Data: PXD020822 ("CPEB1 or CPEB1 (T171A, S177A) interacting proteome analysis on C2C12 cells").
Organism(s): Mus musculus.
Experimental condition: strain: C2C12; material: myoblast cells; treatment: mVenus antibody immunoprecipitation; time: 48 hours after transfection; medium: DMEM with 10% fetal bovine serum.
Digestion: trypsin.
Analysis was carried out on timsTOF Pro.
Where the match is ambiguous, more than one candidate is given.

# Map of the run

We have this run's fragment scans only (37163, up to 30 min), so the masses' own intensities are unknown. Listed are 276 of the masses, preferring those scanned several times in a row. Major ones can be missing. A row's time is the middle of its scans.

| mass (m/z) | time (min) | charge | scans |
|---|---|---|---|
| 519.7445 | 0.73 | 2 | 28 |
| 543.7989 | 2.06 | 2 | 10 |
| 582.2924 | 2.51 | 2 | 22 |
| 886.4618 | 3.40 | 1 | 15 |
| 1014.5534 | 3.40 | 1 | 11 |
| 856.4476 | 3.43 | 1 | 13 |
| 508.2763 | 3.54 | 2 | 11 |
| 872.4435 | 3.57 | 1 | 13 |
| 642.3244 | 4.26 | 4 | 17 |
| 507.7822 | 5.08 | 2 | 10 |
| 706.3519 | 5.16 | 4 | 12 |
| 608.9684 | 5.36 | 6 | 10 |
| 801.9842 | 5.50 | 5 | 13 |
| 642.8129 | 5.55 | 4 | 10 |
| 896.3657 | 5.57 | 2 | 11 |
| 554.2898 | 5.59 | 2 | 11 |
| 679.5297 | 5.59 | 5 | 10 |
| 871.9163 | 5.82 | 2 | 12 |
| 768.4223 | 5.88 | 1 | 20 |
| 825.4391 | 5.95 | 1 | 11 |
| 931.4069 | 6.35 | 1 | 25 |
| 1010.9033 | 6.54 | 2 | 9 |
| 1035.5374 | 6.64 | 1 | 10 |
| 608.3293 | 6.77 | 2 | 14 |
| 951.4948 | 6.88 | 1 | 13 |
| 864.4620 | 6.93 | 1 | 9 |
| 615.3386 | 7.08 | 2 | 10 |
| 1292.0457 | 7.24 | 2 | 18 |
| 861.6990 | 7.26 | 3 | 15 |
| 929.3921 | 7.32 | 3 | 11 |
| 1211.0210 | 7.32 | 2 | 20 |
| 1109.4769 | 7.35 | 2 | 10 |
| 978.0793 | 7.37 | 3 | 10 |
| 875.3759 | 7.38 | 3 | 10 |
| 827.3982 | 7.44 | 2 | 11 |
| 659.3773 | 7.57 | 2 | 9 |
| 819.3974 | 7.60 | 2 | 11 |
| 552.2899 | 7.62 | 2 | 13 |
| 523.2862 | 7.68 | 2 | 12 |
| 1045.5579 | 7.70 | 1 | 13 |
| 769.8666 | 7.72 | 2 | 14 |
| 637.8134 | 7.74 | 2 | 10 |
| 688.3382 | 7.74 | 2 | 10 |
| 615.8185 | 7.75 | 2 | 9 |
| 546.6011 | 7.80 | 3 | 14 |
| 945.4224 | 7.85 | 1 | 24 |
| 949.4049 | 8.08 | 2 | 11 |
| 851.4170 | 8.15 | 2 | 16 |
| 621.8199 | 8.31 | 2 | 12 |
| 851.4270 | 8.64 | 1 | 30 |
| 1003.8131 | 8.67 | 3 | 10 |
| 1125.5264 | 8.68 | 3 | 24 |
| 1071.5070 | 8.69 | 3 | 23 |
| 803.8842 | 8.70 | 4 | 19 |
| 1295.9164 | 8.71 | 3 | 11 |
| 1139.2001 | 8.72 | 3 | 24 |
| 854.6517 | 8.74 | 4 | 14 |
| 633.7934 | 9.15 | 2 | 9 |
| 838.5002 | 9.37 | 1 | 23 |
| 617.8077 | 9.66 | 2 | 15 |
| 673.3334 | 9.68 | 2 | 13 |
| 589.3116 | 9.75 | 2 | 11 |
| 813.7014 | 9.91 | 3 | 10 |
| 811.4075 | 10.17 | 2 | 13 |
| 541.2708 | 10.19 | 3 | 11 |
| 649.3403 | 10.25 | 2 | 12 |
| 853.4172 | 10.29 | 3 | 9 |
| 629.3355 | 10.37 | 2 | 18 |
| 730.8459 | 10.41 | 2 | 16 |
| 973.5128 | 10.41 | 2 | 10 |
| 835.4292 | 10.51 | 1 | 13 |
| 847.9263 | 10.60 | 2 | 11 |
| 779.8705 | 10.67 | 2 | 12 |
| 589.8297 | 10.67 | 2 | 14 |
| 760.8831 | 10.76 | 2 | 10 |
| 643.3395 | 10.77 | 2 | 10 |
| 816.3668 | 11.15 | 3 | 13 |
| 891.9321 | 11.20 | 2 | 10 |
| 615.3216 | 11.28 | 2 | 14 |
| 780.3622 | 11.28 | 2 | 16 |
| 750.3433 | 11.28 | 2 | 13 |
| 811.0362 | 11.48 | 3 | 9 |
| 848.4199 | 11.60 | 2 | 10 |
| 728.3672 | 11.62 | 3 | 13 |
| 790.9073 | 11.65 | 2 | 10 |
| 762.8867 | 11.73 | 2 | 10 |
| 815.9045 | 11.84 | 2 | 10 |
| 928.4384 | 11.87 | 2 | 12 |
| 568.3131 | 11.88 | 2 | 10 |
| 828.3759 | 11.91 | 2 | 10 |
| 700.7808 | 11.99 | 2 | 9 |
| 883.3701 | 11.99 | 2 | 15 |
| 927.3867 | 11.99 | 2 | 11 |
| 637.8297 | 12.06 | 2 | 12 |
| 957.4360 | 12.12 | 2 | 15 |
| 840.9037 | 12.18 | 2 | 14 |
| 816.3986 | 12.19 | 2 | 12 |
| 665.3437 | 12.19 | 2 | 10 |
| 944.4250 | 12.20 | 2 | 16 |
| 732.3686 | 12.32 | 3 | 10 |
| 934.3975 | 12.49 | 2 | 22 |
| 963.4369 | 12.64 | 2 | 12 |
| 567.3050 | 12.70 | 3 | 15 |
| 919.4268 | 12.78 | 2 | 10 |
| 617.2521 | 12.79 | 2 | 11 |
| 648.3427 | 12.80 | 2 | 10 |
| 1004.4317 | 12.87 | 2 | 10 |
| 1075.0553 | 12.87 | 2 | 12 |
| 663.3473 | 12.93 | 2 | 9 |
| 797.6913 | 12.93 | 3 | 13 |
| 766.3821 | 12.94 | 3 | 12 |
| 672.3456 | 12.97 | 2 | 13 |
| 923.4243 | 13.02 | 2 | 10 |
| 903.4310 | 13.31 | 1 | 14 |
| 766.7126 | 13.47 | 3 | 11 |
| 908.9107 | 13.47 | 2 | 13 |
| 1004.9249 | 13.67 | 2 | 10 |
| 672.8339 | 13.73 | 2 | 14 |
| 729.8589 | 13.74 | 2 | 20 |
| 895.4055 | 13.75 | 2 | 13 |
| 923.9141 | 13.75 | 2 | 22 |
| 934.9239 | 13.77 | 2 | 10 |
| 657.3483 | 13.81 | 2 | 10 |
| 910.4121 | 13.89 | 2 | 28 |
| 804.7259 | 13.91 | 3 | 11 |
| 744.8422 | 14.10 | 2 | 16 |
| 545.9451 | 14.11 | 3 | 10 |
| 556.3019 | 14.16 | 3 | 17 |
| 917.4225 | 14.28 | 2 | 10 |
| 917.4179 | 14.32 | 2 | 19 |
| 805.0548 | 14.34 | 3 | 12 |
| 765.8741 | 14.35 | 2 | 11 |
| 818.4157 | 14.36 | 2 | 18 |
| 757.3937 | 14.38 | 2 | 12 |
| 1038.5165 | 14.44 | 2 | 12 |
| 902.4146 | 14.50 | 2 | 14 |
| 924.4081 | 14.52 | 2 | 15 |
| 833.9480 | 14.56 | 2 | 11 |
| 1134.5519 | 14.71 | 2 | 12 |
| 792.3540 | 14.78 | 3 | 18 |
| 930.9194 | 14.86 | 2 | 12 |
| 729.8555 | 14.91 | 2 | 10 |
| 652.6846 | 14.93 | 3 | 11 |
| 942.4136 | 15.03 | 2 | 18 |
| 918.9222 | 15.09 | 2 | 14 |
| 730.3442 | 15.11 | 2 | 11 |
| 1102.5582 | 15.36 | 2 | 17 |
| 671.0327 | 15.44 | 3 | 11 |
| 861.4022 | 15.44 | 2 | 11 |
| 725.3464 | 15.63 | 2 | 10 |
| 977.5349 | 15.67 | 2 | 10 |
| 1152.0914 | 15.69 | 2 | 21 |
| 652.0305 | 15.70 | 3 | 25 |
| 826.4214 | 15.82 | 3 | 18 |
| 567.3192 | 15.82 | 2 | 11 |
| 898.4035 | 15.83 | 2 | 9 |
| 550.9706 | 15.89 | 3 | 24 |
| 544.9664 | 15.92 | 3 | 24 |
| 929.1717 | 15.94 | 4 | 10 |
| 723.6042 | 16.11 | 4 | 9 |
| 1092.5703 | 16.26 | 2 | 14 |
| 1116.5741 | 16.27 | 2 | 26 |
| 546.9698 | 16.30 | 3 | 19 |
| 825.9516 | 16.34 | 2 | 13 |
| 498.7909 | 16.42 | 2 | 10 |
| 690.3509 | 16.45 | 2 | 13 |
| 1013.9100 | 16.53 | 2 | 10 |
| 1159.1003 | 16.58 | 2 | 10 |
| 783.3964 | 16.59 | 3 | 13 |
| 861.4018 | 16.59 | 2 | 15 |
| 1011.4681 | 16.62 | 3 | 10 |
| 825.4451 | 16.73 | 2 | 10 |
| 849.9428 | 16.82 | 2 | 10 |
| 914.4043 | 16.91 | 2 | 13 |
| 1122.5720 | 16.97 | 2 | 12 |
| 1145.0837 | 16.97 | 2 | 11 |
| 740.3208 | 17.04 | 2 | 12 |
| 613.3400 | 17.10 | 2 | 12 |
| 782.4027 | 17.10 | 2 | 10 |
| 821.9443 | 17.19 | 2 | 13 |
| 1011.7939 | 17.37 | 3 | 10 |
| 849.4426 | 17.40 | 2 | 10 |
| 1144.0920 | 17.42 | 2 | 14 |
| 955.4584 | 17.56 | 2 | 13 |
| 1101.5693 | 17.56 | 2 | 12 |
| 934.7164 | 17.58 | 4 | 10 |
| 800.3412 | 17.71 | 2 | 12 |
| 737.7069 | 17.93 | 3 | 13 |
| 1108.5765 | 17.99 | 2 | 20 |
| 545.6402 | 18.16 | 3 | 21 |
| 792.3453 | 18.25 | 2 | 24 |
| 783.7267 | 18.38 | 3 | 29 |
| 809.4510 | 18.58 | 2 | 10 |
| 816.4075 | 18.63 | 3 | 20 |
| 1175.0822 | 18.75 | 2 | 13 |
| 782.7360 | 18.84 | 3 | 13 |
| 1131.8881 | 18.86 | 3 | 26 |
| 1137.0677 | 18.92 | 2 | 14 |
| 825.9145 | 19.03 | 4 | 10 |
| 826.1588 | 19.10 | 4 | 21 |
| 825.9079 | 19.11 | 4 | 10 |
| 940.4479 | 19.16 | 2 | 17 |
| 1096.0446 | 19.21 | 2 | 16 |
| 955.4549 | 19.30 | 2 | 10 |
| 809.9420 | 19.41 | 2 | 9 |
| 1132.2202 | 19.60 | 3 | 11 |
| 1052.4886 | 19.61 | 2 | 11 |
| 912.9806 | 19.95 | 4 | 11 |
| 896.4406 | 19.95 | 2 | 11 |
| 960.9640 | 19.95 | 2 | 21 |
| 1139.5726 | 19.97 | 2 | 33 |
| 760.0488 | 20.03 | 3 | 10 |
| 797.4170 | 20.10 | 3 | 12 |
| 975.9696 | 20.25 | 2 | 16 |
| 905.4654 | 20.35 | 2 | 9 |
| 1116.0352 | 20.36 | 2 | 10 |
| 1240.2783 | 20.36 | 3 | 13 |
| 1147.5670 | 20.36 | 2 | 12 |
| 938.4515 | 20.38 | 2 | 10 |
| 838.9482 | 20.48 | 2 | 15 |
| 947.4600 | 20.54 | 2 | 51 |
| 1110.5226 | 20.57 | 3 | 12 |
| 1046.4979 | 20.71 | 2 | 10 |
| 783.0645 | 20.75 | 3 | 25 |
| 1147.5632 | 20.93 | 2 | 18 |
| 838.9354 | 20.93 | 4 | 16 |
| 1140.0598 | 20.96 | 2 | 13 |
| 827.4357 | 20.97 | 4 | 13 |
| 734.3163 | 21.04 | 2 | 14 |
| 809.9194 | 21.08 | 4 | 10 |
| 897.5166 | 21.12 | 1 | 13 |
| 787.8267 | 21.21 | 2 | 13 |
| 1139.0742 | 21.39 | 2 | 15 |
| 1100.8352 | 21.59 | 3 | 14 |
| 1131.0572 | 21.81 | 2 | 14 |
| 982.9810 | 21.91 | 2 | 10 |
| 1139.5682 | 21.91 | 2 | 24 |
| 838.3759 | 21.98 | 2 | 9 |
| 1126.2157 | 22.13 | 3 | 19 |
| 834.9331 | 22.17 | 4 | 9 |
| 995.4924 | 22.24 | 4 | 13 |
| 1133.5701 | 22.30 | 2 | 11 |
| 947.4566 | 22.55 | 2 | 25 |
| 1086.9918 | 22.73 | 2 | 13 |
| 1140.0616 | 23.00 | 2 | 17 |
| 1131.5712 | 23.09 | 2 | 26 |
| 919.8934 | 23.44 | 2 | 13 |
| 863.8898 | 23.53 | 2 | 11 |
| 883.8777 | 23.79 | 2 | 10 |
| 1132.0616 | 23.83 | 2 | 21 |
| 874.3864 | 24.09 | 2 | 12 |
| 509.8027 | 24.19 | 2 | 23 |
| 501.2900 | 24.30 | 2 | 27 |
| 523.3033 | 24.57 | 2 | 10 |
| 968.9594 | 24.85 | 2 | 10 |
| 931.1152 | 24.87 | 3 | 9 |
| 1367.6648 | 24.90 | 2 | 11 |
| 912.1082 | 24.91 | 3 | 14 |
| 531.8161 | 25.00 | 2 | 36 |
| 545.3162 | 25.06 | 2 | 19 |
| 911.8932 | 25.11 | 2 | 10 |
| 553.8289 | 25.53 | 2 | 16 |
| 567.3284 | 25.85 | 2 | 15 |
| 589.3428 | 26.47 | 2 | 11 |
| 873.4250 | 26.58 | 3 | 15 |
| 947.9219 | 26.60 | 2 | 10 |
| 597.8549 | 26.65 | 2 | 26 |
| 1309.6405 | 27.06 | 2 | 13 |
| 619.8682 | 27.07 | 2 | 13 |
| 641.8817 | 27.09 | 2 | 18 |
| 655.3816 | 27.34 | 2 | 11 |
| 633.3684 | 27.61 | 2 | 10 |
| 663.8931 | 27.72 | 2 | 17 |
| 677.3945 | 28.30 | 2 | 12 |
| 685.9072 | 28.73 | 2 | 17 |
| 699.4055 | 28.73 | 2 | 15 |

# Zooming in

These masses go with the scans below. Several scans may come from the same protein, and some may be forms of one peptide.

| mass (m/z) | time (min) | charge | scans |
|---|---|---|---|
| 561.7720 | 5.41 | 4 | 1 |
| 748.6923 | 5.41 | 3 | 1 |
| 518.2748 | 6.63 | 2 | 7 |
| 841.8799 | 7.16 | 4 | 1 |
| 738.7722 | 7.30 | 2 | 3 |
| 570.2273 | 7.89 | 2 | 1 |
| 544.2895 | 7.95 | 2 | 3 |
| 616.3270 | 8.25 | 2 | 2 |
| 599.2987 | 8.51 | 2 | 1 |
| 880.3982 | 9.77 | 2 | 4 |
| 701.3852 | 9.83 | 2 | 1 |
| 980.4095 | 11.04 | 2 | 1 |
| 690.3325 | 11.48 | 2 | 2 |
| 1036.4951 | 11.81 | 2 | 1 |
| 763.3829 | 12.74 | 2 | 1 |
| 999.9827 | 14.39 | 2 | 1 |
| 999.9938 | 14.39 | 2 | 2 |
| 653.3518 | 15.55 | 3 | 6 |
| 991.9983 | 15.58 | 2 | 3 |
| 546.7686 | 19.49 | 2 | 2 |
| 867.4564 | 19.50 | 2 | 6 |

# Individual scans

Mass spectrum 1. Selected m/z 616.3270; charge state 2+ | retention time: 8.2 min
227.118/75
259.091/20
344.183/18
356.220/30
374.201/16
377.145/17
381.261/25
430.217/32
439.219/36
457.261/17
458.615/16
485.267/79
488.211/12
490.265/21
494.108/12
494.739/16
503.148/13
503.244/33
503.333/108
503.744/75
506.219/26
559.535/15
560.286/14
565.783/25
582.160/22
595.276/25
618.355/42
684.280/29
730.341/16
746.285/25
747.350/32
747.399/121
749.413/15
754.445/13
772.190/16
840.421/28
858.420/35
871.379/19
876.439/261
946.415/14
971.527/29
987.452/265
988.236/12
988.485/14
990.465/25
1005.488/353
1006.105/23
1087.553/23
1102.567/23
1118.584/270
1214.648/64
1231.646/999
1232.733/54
Top candidate: LLEEEDSRLK (very strong)
From: Coiled-coil domain-containing protein 124 (Ccdc124, Q9D8X2)
Peak labels:
  1005.488 y(8)
  1118.584 y(9)
  876.439 y(7)
  747.399 y(6)
  503.333 y(4)
  485.267 b(4)
  618.355 y(5)
  858.420 y(7)-H2O
  503.244 y(8)²⁺
  430.217 y(7)-NH3²⁺
  356.220 b(3)
  374.201 y(6)²⁺
  494.739 y(8)-NH3²⁺
  488.211 int. EDSR

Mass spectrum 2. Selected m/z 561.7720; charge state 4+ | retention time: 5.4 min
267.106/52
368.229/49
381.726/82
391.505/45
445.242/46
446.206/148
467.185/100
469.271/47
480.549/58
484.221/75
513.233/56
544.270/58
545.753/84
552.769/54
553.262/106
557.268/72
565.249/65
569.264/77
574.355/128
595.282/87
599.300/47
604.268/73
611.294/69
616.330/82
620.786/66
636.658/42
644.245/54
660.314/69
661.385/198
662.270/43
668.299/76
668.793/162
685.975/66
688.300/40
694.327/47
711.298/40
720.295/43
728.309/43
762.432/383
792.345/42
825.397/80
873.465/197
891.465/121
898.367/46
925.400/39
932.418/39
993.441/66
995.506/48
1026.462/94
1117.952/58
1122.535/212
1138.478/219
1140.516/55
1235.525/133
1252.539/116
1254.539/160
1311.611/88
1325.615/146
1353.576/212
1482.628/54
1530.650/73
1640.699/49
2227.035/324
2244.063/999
Top candidate: HEAEKPETSENTETSGKIEK (strong)
From: LIM domain and actin-binding protein 1 (Lima1, Q9ERG0)
Peak labels:
  2244.063 precursor
  762.432 y(7)
  1122.535 precursor²⁺
  1353.576 b(12)
  661.385 y(6)
  873.465 y(8)-H2O
  668.793 b(12)-NH3²⁺
  1235.525 b(11)-NH3
  574.355 y(5)
  891.465 y(8)
  1252.539 b(11)
  467.185 b(4)
  595.282 b(5)
  381.726 y(7)²⁺
  825.397 y(15)²⁺
  668.299 b(12)-H2O²⁺
  557.268 precursor-H2O⁴⁺
  1482.628 b(13)
  267.106 b(2)
  792.345 b(14)²⁺

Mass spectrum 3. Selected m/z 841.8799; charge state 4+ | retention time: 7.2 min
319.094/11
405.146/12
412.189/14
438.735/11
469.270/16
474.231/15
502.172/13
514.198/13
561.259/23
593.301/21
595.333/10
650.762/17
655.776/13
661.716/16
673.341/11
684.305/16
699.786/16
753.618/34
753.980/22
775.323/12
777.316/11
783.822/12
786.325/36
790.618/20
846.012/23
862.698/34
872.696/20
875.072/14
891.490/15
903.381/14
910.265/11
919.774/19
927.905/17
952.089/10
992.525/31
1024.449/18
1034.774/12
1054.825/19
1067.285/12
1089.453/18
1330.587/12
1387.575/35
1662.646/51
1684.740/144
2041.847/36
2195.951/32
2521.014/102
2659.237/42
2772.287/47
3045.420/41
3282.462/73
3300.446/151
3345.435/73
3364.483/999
Top candidate: (ac)-M(ox)ENC(cam)LGDSRHEAEKPETSENTETSGKIEK (weak)
From: LIM domain and actin-binding protein 1 (Lima1, Q9ERG0), if the peptide is right
Peak labels:
  3364.483 precursor
  2772.287 y(25)
  2659.237 y(24)
  1387.575 b(24)-NH3²⁺
  992.525 y(9)
  593.301 y(16)³⁺
  891.490 y(8)
  405.146 a(3)
  319.094 b(2)

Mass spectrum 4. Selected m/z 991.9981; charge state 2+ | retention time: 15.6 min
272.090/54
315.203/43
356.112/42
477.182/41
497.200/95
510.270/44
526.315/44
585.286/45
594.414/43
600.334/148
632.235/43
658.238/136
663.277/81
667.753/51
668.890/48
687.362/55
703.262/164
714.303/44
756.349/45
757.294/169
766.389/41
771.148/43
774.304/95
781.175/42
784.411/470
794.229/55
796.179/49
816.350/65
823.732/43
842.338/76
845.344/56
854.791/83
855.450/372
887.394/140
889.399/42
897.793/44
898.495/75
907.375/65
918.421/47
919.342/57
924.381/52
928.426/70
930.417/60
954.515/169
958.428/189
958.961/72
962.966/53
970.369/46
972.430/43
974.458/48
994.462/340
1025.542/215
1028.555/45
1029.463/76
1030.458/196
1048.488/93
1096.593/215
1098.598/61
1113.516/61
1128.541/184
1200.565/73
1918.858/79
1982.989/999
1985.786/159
Top candidate: MDQEQAALAAVAPSPTSAPK (very strong)
From: Cytoplasmic polyadenylation element-binding protein 1 (Cpeb1, P70166)
Peak labels:
  784.411 y(8)
  855.450 y(9)
  1096.593 y(12)
  958.428 b(9)
  1128.541 b(11)
  757.294 b(7)-NH3
  954.515 y(10)
  703.262 b(6)
  600.334 y(6)
  887.394 b(8)
  774.304 b(7)
  1029.463 b(10)
  687.362 y(7)
  315.203 y(3)
  632.235 b(5)

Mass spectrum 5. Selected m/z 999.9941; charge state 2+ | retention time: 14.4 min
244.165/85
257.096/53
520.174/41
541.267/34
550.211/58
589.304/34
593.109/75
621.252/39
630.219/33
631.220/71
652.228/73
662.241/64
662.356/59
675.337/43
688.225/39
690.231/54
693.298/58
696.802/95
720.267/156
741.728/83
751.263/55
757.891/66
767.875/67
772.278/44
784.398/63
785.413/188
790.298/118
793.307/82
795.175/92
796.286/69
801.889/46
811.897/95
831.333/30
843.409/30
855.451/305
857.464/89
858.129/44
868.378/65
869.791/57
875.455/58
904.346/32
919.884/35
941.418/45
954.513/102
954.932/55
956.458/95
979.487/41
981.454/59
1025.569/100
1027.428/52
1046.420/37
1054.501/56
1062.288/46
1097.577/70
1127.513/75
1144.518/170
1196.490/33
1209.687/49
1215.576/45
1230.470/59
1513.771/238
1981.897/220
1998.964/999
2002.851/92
Compared with scan 4, this peptide measures about 15.99 Da heavier. The peaks in common include scan 4's y(9) and y(10). Moved by the same mass: scan 4's b(7) to 790.298, b(11) to 1144.518.
Top candidate: M(ox)DQEQAALAAVAPSPTSAPK (strong)
From: Cytoplasmic polyadenylation element-binding protein 1 (Cpeb1, P70166)
Peak labels:
  1998.964 precursor
  855.451 y(9)
  1144.518 b(11)
  790.298 b(7)
  954.513 y(10)
  1025.569 y(11)
  244.165 y(2)
  1127.513 b(11)-NH3
  1209.687 y(13)
  1215.576 b(12)
  772.278 b(7)-H2O
  520.174 b(4)
  630.219 b(5)-H2O

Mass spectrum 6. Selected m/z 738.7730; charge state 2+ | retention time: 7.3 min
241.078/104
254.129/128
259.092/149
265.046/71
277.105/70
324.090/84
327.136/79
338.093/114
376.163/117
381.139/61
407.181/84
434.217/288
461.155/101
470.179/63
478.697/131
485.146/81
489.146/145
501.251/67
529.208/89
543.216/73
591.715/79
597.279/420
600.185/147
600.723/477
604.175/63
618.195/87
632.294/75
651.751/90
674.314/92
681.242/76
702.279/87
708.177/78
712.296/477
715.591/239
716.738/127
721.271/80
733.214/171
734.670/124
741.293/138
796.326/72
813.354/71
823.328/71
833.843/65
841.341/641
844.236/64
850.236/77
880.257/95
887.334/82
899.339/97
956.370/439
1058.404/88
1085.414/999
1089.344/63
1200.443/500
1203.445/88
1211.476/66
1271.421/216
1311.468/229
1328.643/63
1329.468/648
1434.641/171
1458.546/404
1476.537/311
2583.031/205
Top candidate: NRYYDEDEDEE (very strong)
From: LIM domain and actin-binding protein 1 (Lima1, Q9ERG0)
Peak labels:
  1085.414 b(8)
  1329.468 b(10)
  841.341 b(6)
  1200.443 b(9)
  712.296 b(5)
  600.723 b(9)²⁺
  956.370 b(7)
  597.279 b(4)
  1476.537 precursor
  434.217 b(3)
  1311.468 b(10)-H2O
  259.092 y(2)-H2O
  489.146 int. DEDE
  478.697 b(7)²⁺
  254.129 b(2)-NH3
  880.257 y(7)
  618.195 y(5)-H2O
  591.715 b(9)-H2O²⁺
  543.216 b(8)²⁺
  813.354 a(6)
  823.328 b(6)-H2O
  277.105 y(2)
  470.179 b(7)-NH3²⁺

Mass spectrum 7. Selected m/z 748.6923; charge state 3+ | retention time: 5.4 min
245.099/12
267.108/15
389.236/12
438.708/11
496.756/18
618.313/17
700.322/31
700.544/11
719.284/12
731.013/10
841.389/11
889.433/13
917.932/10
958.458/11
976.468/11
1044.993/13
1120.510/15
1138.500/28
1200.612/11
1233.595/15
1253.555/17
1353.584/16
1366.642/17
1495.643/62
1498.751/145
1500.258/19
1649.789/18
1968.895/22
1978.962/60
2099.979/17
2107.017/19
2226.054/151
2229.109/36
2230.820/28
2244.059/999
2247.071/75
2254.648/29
Top candidate: HEAEKPETSENTETSGKIEK (strong)
From: LIM domain and actin-binding protein 1 (Lima1, Q9ERG0)
Peak labels:
  2244.059 precursor
  1138.500 b(10)
  1968.895 b(18)
  2107.017 y(19)
  1649.789 y(15)
  618.313 y(11)²⁺
  1353.584 b(12)
  1120.510 b(10)-H2O
  267.108 b(2)
  1044.993 y(19)-H2O²⁺
  889.433 y(16)²⁺
  389.236 y(3)

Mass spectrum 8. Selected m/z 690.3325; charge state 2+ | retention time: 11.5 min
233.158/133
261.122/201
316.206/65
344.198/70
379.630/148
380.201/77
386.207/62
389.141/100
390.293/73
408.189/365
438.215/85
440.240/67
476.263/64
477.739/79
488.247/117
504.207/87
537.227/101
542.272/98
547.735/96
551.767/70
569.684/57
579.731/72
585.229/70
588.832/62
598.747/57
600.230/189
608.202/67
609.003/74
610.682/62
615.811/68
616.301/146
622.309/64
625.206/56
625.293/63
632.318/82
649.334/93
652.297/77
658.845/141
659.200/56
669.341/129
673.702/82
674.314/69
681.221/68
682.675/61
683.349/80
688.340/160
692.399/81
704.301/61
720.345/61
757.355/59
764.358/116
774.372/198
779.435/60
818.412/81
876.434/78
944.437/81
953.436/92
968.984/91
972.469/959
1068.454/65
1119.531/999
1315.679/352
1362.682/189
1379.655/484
Top candidate: M(ox)LFPTSAQESPR (very strong)
From: Cytoplasmic polyadenylation element-binding protein 1 (Cpeb1, P70166)
Peak labels:
  1119.531 y(10)
  972.469 y(9)
  1379.655 precursor
  408.189 b(3)
  261.122 b(2)
  774.372 y(7)
  616.301 y(5)
  669.341 y(6)-H2O
  488.247 y(4)
  764.358 b(7)
  438.215 y(8)²⁺
  477.739 y(9)-H2O²⁺
  380.201 a(3)
  551.767 y(10)-NH3²⁺
  757.355 y(7)-NH3

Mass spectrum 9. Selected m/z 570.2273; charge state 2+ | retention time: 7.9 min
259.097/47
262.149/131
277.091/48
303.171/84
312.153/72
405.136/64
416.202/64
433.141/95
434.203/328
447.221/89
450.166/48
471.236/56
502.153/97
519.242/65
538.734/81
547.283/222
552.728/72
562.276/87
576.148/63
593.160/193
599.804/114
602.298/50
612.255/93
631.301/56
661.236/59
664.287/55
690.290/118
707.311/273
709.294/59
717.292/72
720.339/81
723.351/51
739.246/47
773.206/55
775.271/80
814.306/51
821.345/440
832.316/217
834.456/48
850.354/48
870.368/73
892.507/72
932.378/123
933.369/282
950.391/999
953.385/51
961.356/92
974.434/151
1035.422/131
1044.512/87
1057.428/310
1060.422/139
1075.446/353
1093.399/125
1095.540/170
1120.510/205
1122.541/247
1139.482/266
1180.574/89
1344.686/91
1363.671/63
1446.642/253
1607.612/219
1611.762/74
Top candidate: (ac)-M(ox)ENC(cam)LGDSR (very strong)
From: LIM domain and actin-binding protein 1 (Lima1, Q9ERG0)
Peak labels:
  950.391 y(8)
  821.345 y(7)
  434.203 y(4)
  933.369 y(8)-NH3
  707.311 y(6)
  547.283 y(5)
  593.160 b(4)
  262.149 y(2)
  932.378 y(8)-H2O
  690.290 y(6)-NH3
  433.141 b(3)
  405.136 a(3)
  576.148 b(4)-NH3

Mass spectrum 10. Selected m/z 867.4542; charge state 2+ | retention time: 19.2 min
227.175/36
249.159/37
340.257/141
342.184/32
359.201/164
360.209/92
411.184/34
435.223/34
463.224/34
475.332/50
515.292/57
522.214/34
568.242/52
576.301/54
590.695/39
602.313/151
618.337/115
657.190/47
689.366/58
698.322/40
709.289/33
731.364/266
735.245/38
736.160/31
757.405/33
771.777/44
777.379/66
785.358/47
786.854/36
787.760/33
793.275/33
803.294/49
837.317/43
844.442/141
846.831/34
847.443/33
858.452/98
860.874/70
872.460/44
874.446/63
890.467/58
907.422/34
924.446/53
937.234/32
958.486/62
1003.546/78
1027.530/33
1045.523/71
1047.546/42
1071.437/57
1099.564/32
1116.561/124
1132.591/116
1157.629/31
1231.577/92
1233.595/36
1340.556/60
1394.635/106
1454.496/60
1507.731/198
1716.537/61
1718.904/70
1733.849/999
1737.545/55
Top candidate: ILLM(ox)DNNKLNSLDSK (strong)
From: Leucine-rich repeat transmembrane neuronal protein 2 (Lrrtm2, Q8BGA3)
Peak labels:
  1507.731 y(13)
  602.313 b(5)
  340.257 b(3)
  1132.591 y(10)
  1394.635 y(12)
  858.452 precursor-H2O²⁺
  958.486 b(8)
  227.175 b(2)

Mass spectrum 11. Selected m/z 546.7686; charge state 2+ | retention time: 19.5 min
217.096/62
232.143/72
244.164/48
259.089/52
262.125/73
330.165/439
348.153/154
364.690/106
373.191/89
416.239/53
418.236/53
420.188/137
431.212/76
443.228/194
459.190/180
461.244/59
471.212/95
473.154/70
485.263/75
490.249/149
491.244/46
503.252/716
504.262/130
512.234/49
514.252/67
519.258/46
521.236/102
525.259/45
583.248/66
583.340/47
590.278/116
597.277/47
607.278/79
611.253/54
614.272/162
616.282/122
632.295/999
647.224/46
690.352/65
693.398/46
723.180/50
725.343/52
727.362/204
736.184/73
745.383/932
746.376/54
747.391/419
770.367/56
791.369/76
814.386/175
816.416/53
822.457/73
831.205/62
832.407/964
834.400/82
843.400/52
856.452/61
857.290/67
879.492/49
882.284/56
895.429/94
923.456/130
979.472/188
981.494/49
Top candidate: (ac)-AFSLEEAAGR (very strong)
From: Cytoplasmic polyadenylation element-binding protein 1 (Cpeb1, P70166)
Peak labels:
  632.295 y(6)
  832.407 y(8)
  745.383 y(7)
  503.252 y(5)
  330.165 int. SLE
  727.362 y(7)-H2O
  443.228 b(4)-H2O
  979.472 y(9)
  814.386 y(8)-H2O
  348.153 b(3)
  490.249 y(9)²⁺
  590.278 b(5)
  373.191 y(7)²⁺
  232.143 y(2)
  461.244 b(4)
  259.089 int. EE
  843.400 b(8)-H2O

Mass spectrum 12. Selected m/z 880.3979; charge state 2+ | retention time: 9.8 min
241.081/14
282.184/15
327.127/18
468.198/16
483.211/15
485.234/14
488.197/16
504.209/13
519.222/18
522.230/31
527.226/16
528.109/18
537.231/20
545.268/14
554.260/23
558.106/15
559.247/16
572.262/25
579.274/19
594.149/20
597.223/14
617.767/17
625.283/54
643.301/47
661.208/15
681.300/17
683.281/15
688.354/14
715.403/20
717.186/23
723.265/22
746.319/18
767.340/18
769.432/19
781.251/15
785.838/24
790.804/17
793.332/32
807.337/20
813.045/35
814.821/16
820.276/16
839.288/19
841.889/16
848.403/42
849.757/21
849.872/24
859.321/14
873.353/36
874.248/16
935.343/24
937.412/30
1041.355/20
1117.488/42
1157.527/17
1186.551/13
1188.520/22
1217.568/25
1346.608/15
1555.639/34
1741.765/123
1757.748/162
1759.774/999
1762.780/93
Top candidate: QVGEASAPGDC(cam)LDSTPR (strong)
From: Rho guanine nucleotide exchange factor 12 (Arhgef12, Q8R4H2)
Peak labels:
  1759.774 precursor
  625.283 b(7)-H2O
  643.301 b(7)
  1117.488 y(10)
  848.403 y(7)
  572.262 b(6)
  554.260 b(6)-H2O
  1188.520 y(11)
  559.247 y(10)²⁺
  468.198 b(5)-NH3
  1346.608 y(13)
  688.354 y(6)
  485.234 b(5)

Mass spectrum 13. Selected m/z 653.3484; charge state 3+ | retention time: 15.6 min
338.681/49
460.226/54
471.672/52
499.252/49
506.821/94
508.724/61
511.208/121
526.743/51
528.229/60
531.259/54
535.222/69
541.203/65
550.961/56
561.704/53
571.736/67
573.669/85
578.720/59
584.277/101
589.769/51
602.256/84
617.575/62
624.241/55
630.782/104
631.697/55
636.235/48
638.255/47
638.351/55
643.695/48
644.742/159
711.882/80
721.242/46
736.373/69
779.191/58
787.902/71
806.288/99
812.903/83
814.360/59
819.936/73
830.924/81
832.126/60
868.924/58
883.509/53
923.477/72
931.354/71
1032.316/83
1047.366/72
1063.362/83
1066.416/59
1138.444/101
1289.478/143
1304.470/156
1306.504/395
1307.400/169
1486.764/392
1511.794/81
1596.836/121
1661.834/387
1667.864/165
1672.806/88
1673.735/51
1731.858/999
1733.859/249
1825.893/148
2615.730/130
Top candidate: IIASSPDM(ox)DLPTVSALRR (weak)
From: Pyrroline-5-carboxylate reductase 2 (Pycr2, Q922Q4), if the peptide is right
Peak labels:
  1731.858 y(16)
  1486.764 y(13)
  1667.864 y(16)-CH4SO
  1596.836 y(15)-CH4SO
  506.821 y(9)²⁺
  830.924 y(15)²⁺

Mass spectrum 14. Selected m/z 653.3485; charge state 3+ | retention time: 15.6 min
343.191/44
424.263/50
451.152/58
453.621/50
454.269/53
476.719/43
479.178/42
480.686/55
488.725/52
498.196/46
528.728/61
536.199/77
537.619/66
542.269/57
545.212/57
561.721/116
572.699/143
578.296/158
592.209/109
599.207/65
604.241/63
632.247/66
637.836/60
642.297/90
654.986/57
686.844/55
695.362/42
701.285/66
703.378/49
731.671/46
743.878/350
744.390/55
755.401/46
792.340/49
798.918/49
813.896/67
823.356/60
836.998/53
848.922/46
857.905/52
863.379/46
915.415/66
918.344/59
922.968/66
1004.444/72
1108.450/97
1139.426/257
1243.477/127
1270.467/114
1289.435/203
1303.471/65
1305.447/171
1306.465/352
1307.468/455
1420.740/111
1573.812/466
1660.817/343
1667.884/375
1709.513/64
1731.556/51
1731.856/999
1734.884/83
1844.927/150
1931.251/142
Top candidate: IIASSPDM(ox)DLPTVSALRR (strong)
From: Pyrroline-5-carboxylate reductase 2 (Pycr2, Q922Q4)
Peak labels:
  1731.856 y(16)
  1573.812 y(14)
  743.878 y(13)²⁺
  1660.817 y(15)
  1844.927 y(17)
  922.968 y(17)²⁺
  637.836 y(11)²⁺
  686.844 y(12)-NH3²⁺
  454.269 b(5)-H2O
  857.905 y(16)-NH3²⁺
  695.362 y(12)²⁺

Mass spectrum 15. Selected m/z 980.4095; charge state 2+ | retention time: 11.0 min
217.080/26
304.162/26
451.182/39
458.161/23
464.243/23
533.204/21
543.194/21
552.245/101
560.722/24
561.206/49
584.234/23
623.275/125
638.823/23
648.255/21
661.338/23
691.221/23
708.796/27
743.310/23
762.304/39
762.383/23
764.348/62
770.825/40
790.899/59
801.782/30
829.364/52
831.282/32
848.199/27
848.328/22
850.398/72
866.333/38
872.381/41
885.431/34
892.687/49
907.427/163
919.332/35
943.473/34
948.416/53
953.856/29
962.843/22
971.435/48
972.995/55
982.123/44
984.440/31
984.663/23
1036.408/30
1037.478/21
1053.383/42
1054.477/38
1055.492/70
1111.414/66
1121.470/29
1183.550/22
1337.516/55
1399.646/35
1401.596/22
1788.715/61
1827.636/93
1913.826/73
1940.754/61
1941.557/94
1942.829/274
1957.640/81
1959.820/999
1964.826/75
Top candidate: SESEQSEEFGGGIATM(ox)ER (very strong)
From: LIM domain and actin-binding protein 1 (Lima1, Q9ERG0)
Peak labels:
  1959.820 precursor
  907.427 y(9)
  623.275 y(5)
  552.245 y(4)
  850.398 y(8)
  764.348 y(14)²⁺
  948.416 precursor-CH4SO²⁺
  561.206 b(5)
  1053.383 b(9)
  872.381 y(16)²⁺
  304.162 y(2)
  217.080 b(2)
  1183.550 y(11)
  543.194 b(5)-H2O
  1037.478 y(10)-NH3
  648.255 b(6)

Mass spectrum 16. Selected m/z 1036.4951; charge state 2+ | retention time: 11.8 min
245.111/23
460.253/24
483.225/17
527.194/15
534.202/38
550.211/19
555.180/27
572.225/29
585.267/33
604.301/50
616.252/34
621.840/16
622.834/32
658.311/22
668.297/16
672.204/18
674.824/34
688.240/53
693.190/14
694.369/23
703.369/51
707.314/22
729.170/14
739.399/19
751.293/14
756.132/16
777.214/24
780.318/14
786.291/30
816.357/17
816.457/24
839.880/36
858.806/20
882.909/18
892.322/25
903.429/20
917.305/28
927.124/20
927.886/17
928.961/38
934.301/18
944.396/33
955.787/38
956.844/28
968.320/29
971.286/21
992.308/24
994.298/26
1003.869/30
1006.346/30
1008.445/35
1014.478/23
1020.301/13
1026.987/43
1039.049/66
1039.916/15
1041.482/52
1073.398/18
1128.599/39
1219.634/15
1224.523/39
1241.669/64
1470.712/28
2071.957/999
Top candidate: SEGVQDAQEPQSLVGSPSTR (strong)
From: a variant or close relative of Rho guanine nucleotide exchange factor 12 (Arhgef12, Q8R4H2)
Peak labels:
  703.369 y(7)
  604.301 y(6)
  1128.599 y(11)
  616.252 b(6)
  944.396 b(9)
  460.253 y(4)
  816.457 y(8)
  483.225 b(5)-H2O

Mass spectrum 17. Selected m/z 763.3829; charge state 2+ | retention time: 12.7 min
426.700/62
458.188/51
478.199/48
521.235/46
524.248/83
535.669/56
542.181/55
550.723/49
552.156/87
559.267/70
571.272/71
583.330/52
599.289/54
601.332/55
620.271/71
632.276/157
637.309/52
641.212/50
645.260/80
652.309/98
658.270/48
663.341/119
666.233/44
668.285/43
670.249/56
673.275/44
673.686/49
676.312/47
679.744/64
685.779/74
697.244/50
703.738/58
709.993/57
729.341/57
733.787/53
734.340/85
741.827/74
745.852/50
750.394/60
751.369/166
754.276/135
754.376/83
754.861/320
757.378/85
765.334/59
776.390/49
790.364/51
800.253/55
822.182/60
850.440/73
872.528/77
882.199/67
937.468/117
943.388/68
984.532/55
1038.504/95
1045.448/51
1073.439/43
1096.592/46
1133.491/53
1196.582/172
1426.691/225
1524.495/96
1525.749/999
Top candidate: VTQ(deam)GTTSVVQSFN(deam)R (moderate); or VTQGTTSVVQSFN(deam)R with an M+1 precursor (very weak)
Peak labels, taking the likeliest candidate:
  1525.749 precursor
  754.861 precursor-NH3²⁺
  1426.691 y(13)
  1196.582 y(11)
  751.369 y(6)
  937.468 y(8)
  652.309 y(5)
  1038.504 y(9)
  757.378 b(8)-H2O
  734.340 y(6)-NH3
  524.248 y(4)
  754.376 precursor-H2O²⁺
  850.440 y(7)
  571.272 b(6)-H2O
  676.312 b(7)

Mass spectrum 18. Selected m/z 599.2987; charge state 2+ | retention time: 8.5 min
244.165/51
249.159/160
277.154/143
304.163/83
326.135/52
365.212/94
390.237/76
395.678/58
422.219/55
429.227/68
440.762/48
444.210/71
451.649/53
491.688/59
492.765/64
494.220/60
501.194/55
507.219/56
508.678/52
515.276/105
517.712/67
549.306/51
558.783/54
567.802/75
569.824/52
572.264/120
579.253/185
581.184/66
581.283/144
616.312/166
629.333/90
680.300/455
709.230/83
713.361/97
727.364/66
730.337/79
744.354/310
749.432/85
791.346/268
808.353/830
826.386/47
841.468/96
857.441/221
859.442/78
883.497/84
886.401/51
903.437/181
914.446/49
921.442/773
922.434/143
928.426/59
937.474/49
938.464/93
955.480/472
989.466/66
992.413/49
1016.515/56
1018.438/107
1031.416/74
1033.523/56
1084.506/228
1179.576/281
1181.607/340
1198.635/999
Top candidate: LYIQTM(ox)QER (very strong)
From: Rho guanine nucleotide exchange factor 12 (Arhgef12, Q8R4H2)
Peak labels:
  808.353 y(6)
  921.442 y(7)
  680.300 y(5)
  1084.506 y(8)
  857.441 y(7)-CH4SO
  579.253 y(4)
  903.437 y(7)-H2O
  249.159 a(2)
  277.154 b(2)
  304.163 y(2)
  390.237 b(3)
  395.678 y(6)-H2O²⁺

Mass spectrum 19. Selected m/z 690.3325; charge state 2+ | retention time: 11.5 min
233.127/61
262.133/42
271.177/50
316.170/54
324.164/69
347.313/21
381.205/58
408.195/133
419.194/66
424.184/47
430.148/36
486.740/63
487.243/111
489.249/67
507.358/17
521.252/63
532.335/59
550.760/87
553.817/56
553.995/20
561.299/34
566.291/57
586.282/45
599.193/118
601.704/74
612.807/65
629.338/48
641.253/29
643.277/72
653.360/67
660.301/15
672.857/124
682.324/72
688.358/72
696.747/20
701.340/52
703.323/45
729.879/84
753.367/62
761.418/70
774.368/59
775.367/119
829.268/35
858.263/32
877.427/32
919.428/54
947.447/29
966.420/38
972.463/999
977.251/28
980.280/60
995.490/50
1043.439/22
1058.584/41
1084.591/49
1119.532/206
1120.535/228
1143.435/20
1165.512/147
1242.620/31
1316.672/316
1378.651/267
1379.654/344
Same precursor as scan 8 and at about the same time. Recurring here: that scan's b(3), y(7), y(9) and y(10).
Top candidate: M(ox)LFPTSAQESPR (strong)
From: Cytoplasmic polyadenylation element-binding protein 1 (Cpeb1, P70166)
Peak labels:
  972.463 y(9)
  1379.654 precursor
  1120.535 y(10) isotope
  1119.532 y(10)
  408.195 b(3)
  487.243 b(4)-H2O
  486.740 y(9)²⁺
  233.127 a(2)
  774.368 y(7)

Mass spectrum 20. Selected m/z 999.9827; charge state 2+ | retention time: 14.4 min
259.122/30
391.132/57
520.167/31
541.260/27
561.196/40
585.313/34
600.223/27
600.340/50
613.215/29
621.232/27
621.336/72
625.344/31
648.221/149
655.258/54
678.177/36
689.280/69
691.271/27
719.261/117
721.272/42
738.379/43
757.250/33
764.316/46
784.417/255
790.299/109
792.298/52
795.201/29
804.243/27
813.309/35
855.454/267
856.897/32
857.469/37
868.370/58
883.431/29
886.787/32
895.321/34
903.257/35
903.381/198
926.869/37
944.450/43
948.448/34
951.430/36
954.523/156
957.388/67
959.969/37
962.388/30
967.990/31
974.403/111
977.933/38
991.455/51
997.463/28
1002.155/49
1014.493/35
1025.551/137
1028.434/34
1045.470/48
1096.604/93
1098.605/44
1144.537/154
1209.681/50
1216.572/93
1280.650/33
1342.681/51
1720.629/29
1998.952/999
Same precursor as scan 5 and at about the same time. Recurring here: that scan's b(4), b(7), b(11), y(9), y(10), y(11) and y(13).
Top candidate: M(ox)DQEQAALAAVAPSPTSAPK (strong)
From: Cytoplasmic polyadenylation element-binding protein 1 (Cpeb1, P70166)
Peak labels:
  855.454 y(9)
  784.417 y(8)
  903.381 b(8)
  954.523 y(10)
  1144.537 b(11)
  648.221 b(5)
  1025.551 y(11)
  719.261 b(6)
  790.299 b(7)
  1096.604 y(12)
  957.388 b(9)-NH3
  391.132 b(3)
  600.340 y(6)
  1209.681 y(13)
  1045.470 b(10)
  1028.434 b(10)-NH3
  967.990 precursor-CH4SO²⁺
  520.167 b(4)
  691.271 a(6)
  541.260 int. PSPTSA

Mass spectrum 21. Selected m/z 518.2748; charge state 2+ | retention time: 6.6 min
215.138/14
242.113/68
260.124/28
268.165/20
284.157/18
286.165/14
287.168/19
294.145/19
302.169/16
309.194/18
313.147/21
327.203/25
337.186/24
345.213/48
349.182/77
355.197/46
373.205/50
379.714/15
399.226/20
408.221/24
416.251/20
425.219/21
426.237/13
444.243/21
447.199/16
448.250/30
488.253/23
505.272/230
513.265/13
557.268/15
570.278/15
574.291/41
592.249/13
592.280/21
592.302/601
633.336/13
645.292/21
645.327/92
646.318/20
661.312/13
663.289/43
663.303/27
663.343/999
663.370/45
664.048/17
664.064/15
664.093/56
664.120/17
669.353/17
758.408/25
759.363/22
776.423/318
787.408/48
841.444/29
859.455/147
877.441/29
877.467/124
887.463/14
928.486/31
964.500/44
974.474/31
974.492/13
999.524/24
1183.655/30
Top candidate: ASTLASGVSSR (very strong)
Peak labels:
  663.343 y(7)
  592.302 y(6)
  776.423 y(8)
  505.272 y(5)
  859.455 y(9)-H2O
  877.467 y(9)
  645.327 y(7)-H2O
  349.182 y(3)
  242.113 b(3)-H2O
  373.205 b(4)
  345.213 a(4)
  355.197 b(4)-H2O
  964.500 y(10)
  574.291 y(6)-H2O
  448.250 y(4)
  260.124 b(3)
  758.408 y(8)-H2O
  444.243 b(5)
  416.251 a(5)
  646.318 y(7)-NH3
  284.157 int. STL-H2O
  669.353 b(8)-H2O
  302.169 int. STL
  570.278 b(7)-H2O
  379.714 y(8)-H2O²⁺
  215.138 int. TL
  513.265 b(6)-H2O
  426.237 b(5)-H2O

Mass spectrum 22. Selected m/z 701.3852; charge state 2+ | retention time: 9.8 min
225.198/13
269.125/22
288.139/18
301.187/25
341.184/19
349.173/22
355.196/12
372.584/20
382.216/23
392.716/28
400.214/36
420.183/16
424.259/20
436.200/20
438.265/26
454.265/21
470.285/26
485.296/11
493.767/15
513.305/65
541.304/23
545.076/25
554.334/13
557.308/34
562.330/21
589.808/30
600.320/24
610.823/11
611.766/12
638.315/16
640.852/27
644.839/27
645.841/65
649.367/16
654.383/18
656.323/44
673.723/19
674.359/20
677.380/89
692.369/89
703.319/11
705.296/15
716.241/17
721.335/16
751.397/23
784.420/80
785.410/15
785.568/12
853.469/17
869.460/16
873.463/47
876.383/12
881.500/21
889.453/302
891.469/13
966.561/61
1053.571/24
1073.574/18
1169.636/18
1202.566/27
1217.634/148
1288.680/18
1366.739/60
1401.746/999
Top candidate: LAGSALPDKLSDKS (very strong)
From: Rho guanine nucleotide exchange factor 12 (Arhgef12, Q8R4H2)
Peak labels:
  1401.746 precursor
  889.453 y(8)
  1217.634 y(12)
  677.380 y(6)
  692.369 precursor-H2O²⁺
  513.305 b(6)
  966.561 b(10)
  656.323 int. PDKLSD
  400.214 b(5)
  644.839 y(13)²⁺
  600.320 y(12)-H2O²⁺
  382.216 b(5)-H2O
  349.173 y(3)
  454.265 int. LPDK
  436.200 y(4)
  1288.680 y(13)
  1073.574 y(10)
  853.469 b(9)

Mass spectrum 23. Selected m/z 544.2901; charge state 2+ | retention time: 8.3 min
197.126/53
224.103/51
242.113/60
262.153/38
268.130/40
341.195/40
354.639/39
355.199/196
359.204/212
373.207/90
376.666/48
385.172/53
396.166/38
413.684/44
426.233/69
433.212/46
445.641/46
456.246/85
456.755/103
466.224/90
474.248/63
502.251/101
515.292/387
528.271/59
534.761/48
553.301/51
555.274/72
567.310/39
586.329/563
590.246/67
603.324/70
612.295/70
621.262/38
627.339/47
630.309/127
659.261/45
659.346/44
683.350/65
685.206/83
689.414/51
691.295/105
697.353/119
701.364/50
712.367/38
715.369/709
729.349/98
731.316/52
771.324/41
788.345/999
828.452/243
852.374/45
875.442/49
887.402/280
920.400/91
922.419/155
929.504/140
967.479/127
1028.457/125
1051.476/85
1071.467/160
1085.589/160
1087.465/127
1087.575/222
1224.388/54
Top candidate: ASTLESGVPAR (weak)
Peak labels:
  715.369 y(7)
  586.329 y(6)
  828.452 y(8)
  1087.575 precursor
  355.199 b(4)-H2O
  929.504 y(9)
  697.353 y(7)-H2O
  502.251 b(5)
  373.207 b(4)
  456.246 y(9)-H2O²⁺
  242.113 b(3)-H2O

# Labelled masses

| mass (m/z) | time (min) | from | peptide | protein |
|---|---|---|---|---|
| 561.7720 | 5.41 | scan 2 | HEAEKPETSENTETSGKIEK | Lima1 |
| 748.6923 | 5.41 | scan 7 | HEAEKPETSENTETSGKIEK | Lima1 |
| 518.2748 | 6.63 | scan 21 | ASTLASGVSSR | - |
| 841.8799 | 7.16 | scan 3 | (ac)-M(ox)ENC(cam)LGDSRHEAEKPETSENTETSGKIEK (uncertain) | Lima1, if the peptide is right |
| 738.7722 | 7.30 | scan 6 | NRYYDEDEDEE | Lima1 |
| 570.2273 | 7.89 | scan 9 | (ac)-M(ox)ENC(cam)LGDSR | Lima1 |
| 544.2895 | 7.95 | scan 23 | ASTLESGVPAR (only a guess) | - |
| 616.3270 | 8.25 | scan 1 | LLEEEDSRLK | Ccdc124 |
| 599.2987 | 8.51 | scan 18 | LYIQTM(ox)QER | Arhgef12 |
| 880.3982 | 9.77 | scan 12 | QVGEASAPGDC(cam)LDSTPR | Arhgef12 |
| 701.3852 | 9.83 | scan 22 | LAGSALPDKLSDKS | Arhgef12 |
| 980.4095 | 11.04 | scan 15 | SESEQSEEFGGGIATM(ox)ER | Lima1 |
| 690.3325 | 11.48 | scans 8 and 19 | M(ox)LFPTSAQESPR | Cpeb1 |
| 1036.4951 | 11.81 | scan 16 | SEGVQDAQEPQSLVGSPSTR | a variant or close relative of Arhgef12 |
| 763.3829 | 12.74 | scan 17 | VTQ(deam)GTTSVVQSFN(deam)R (uncertain) | - |
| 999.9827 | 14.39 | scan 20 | M(ox)DQEQAALAAVAPSPTSAPK | Cpeb1 |
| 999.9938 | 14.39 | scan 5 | M(ox)DQEQAALAAVAPSPTSAPK | Cpeb1 |
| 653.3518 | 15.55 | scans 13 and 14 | IIASSPDM(ox)DLPTVSALRR | Pycr2 |
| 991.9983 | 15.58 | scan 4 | MDQEQAALAAVAPSPTSAPK | Cpeb1 |
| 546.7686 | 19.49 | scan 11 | (ac)-AFSLEEAAGR | Cpeb1 |
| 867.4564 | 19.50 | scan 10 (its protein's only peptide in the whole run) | ILLM(ox)DNNKLNSLDSK | Lrrtm2 (rests on one peptide) |

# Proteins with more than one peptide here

- Scans 2, 6, 7, 9 and 15: 4 peptides of LIM domain and actin-binding protein 1 (Lima1, Q9ERG0). These scans cover residues 161-189, 615-632 and 743-753 of its 753 residues. Scan 3 may belong here too.
- Scans 4, 5, 8, 11, 19 and 20: 3 peptides of Cytoplasmic polyadenylation element-binding protein 1 (Cpeb1, P70166). These scans cover residues 2-11, 76-87 and 232-251 of its 561 residues.
- Scans 12, 16, 18 and 22: 4 peptides of Rho guanine nucleotide exchange factor 12 (Arhgef12, Q8R4H2) or of its close relatives.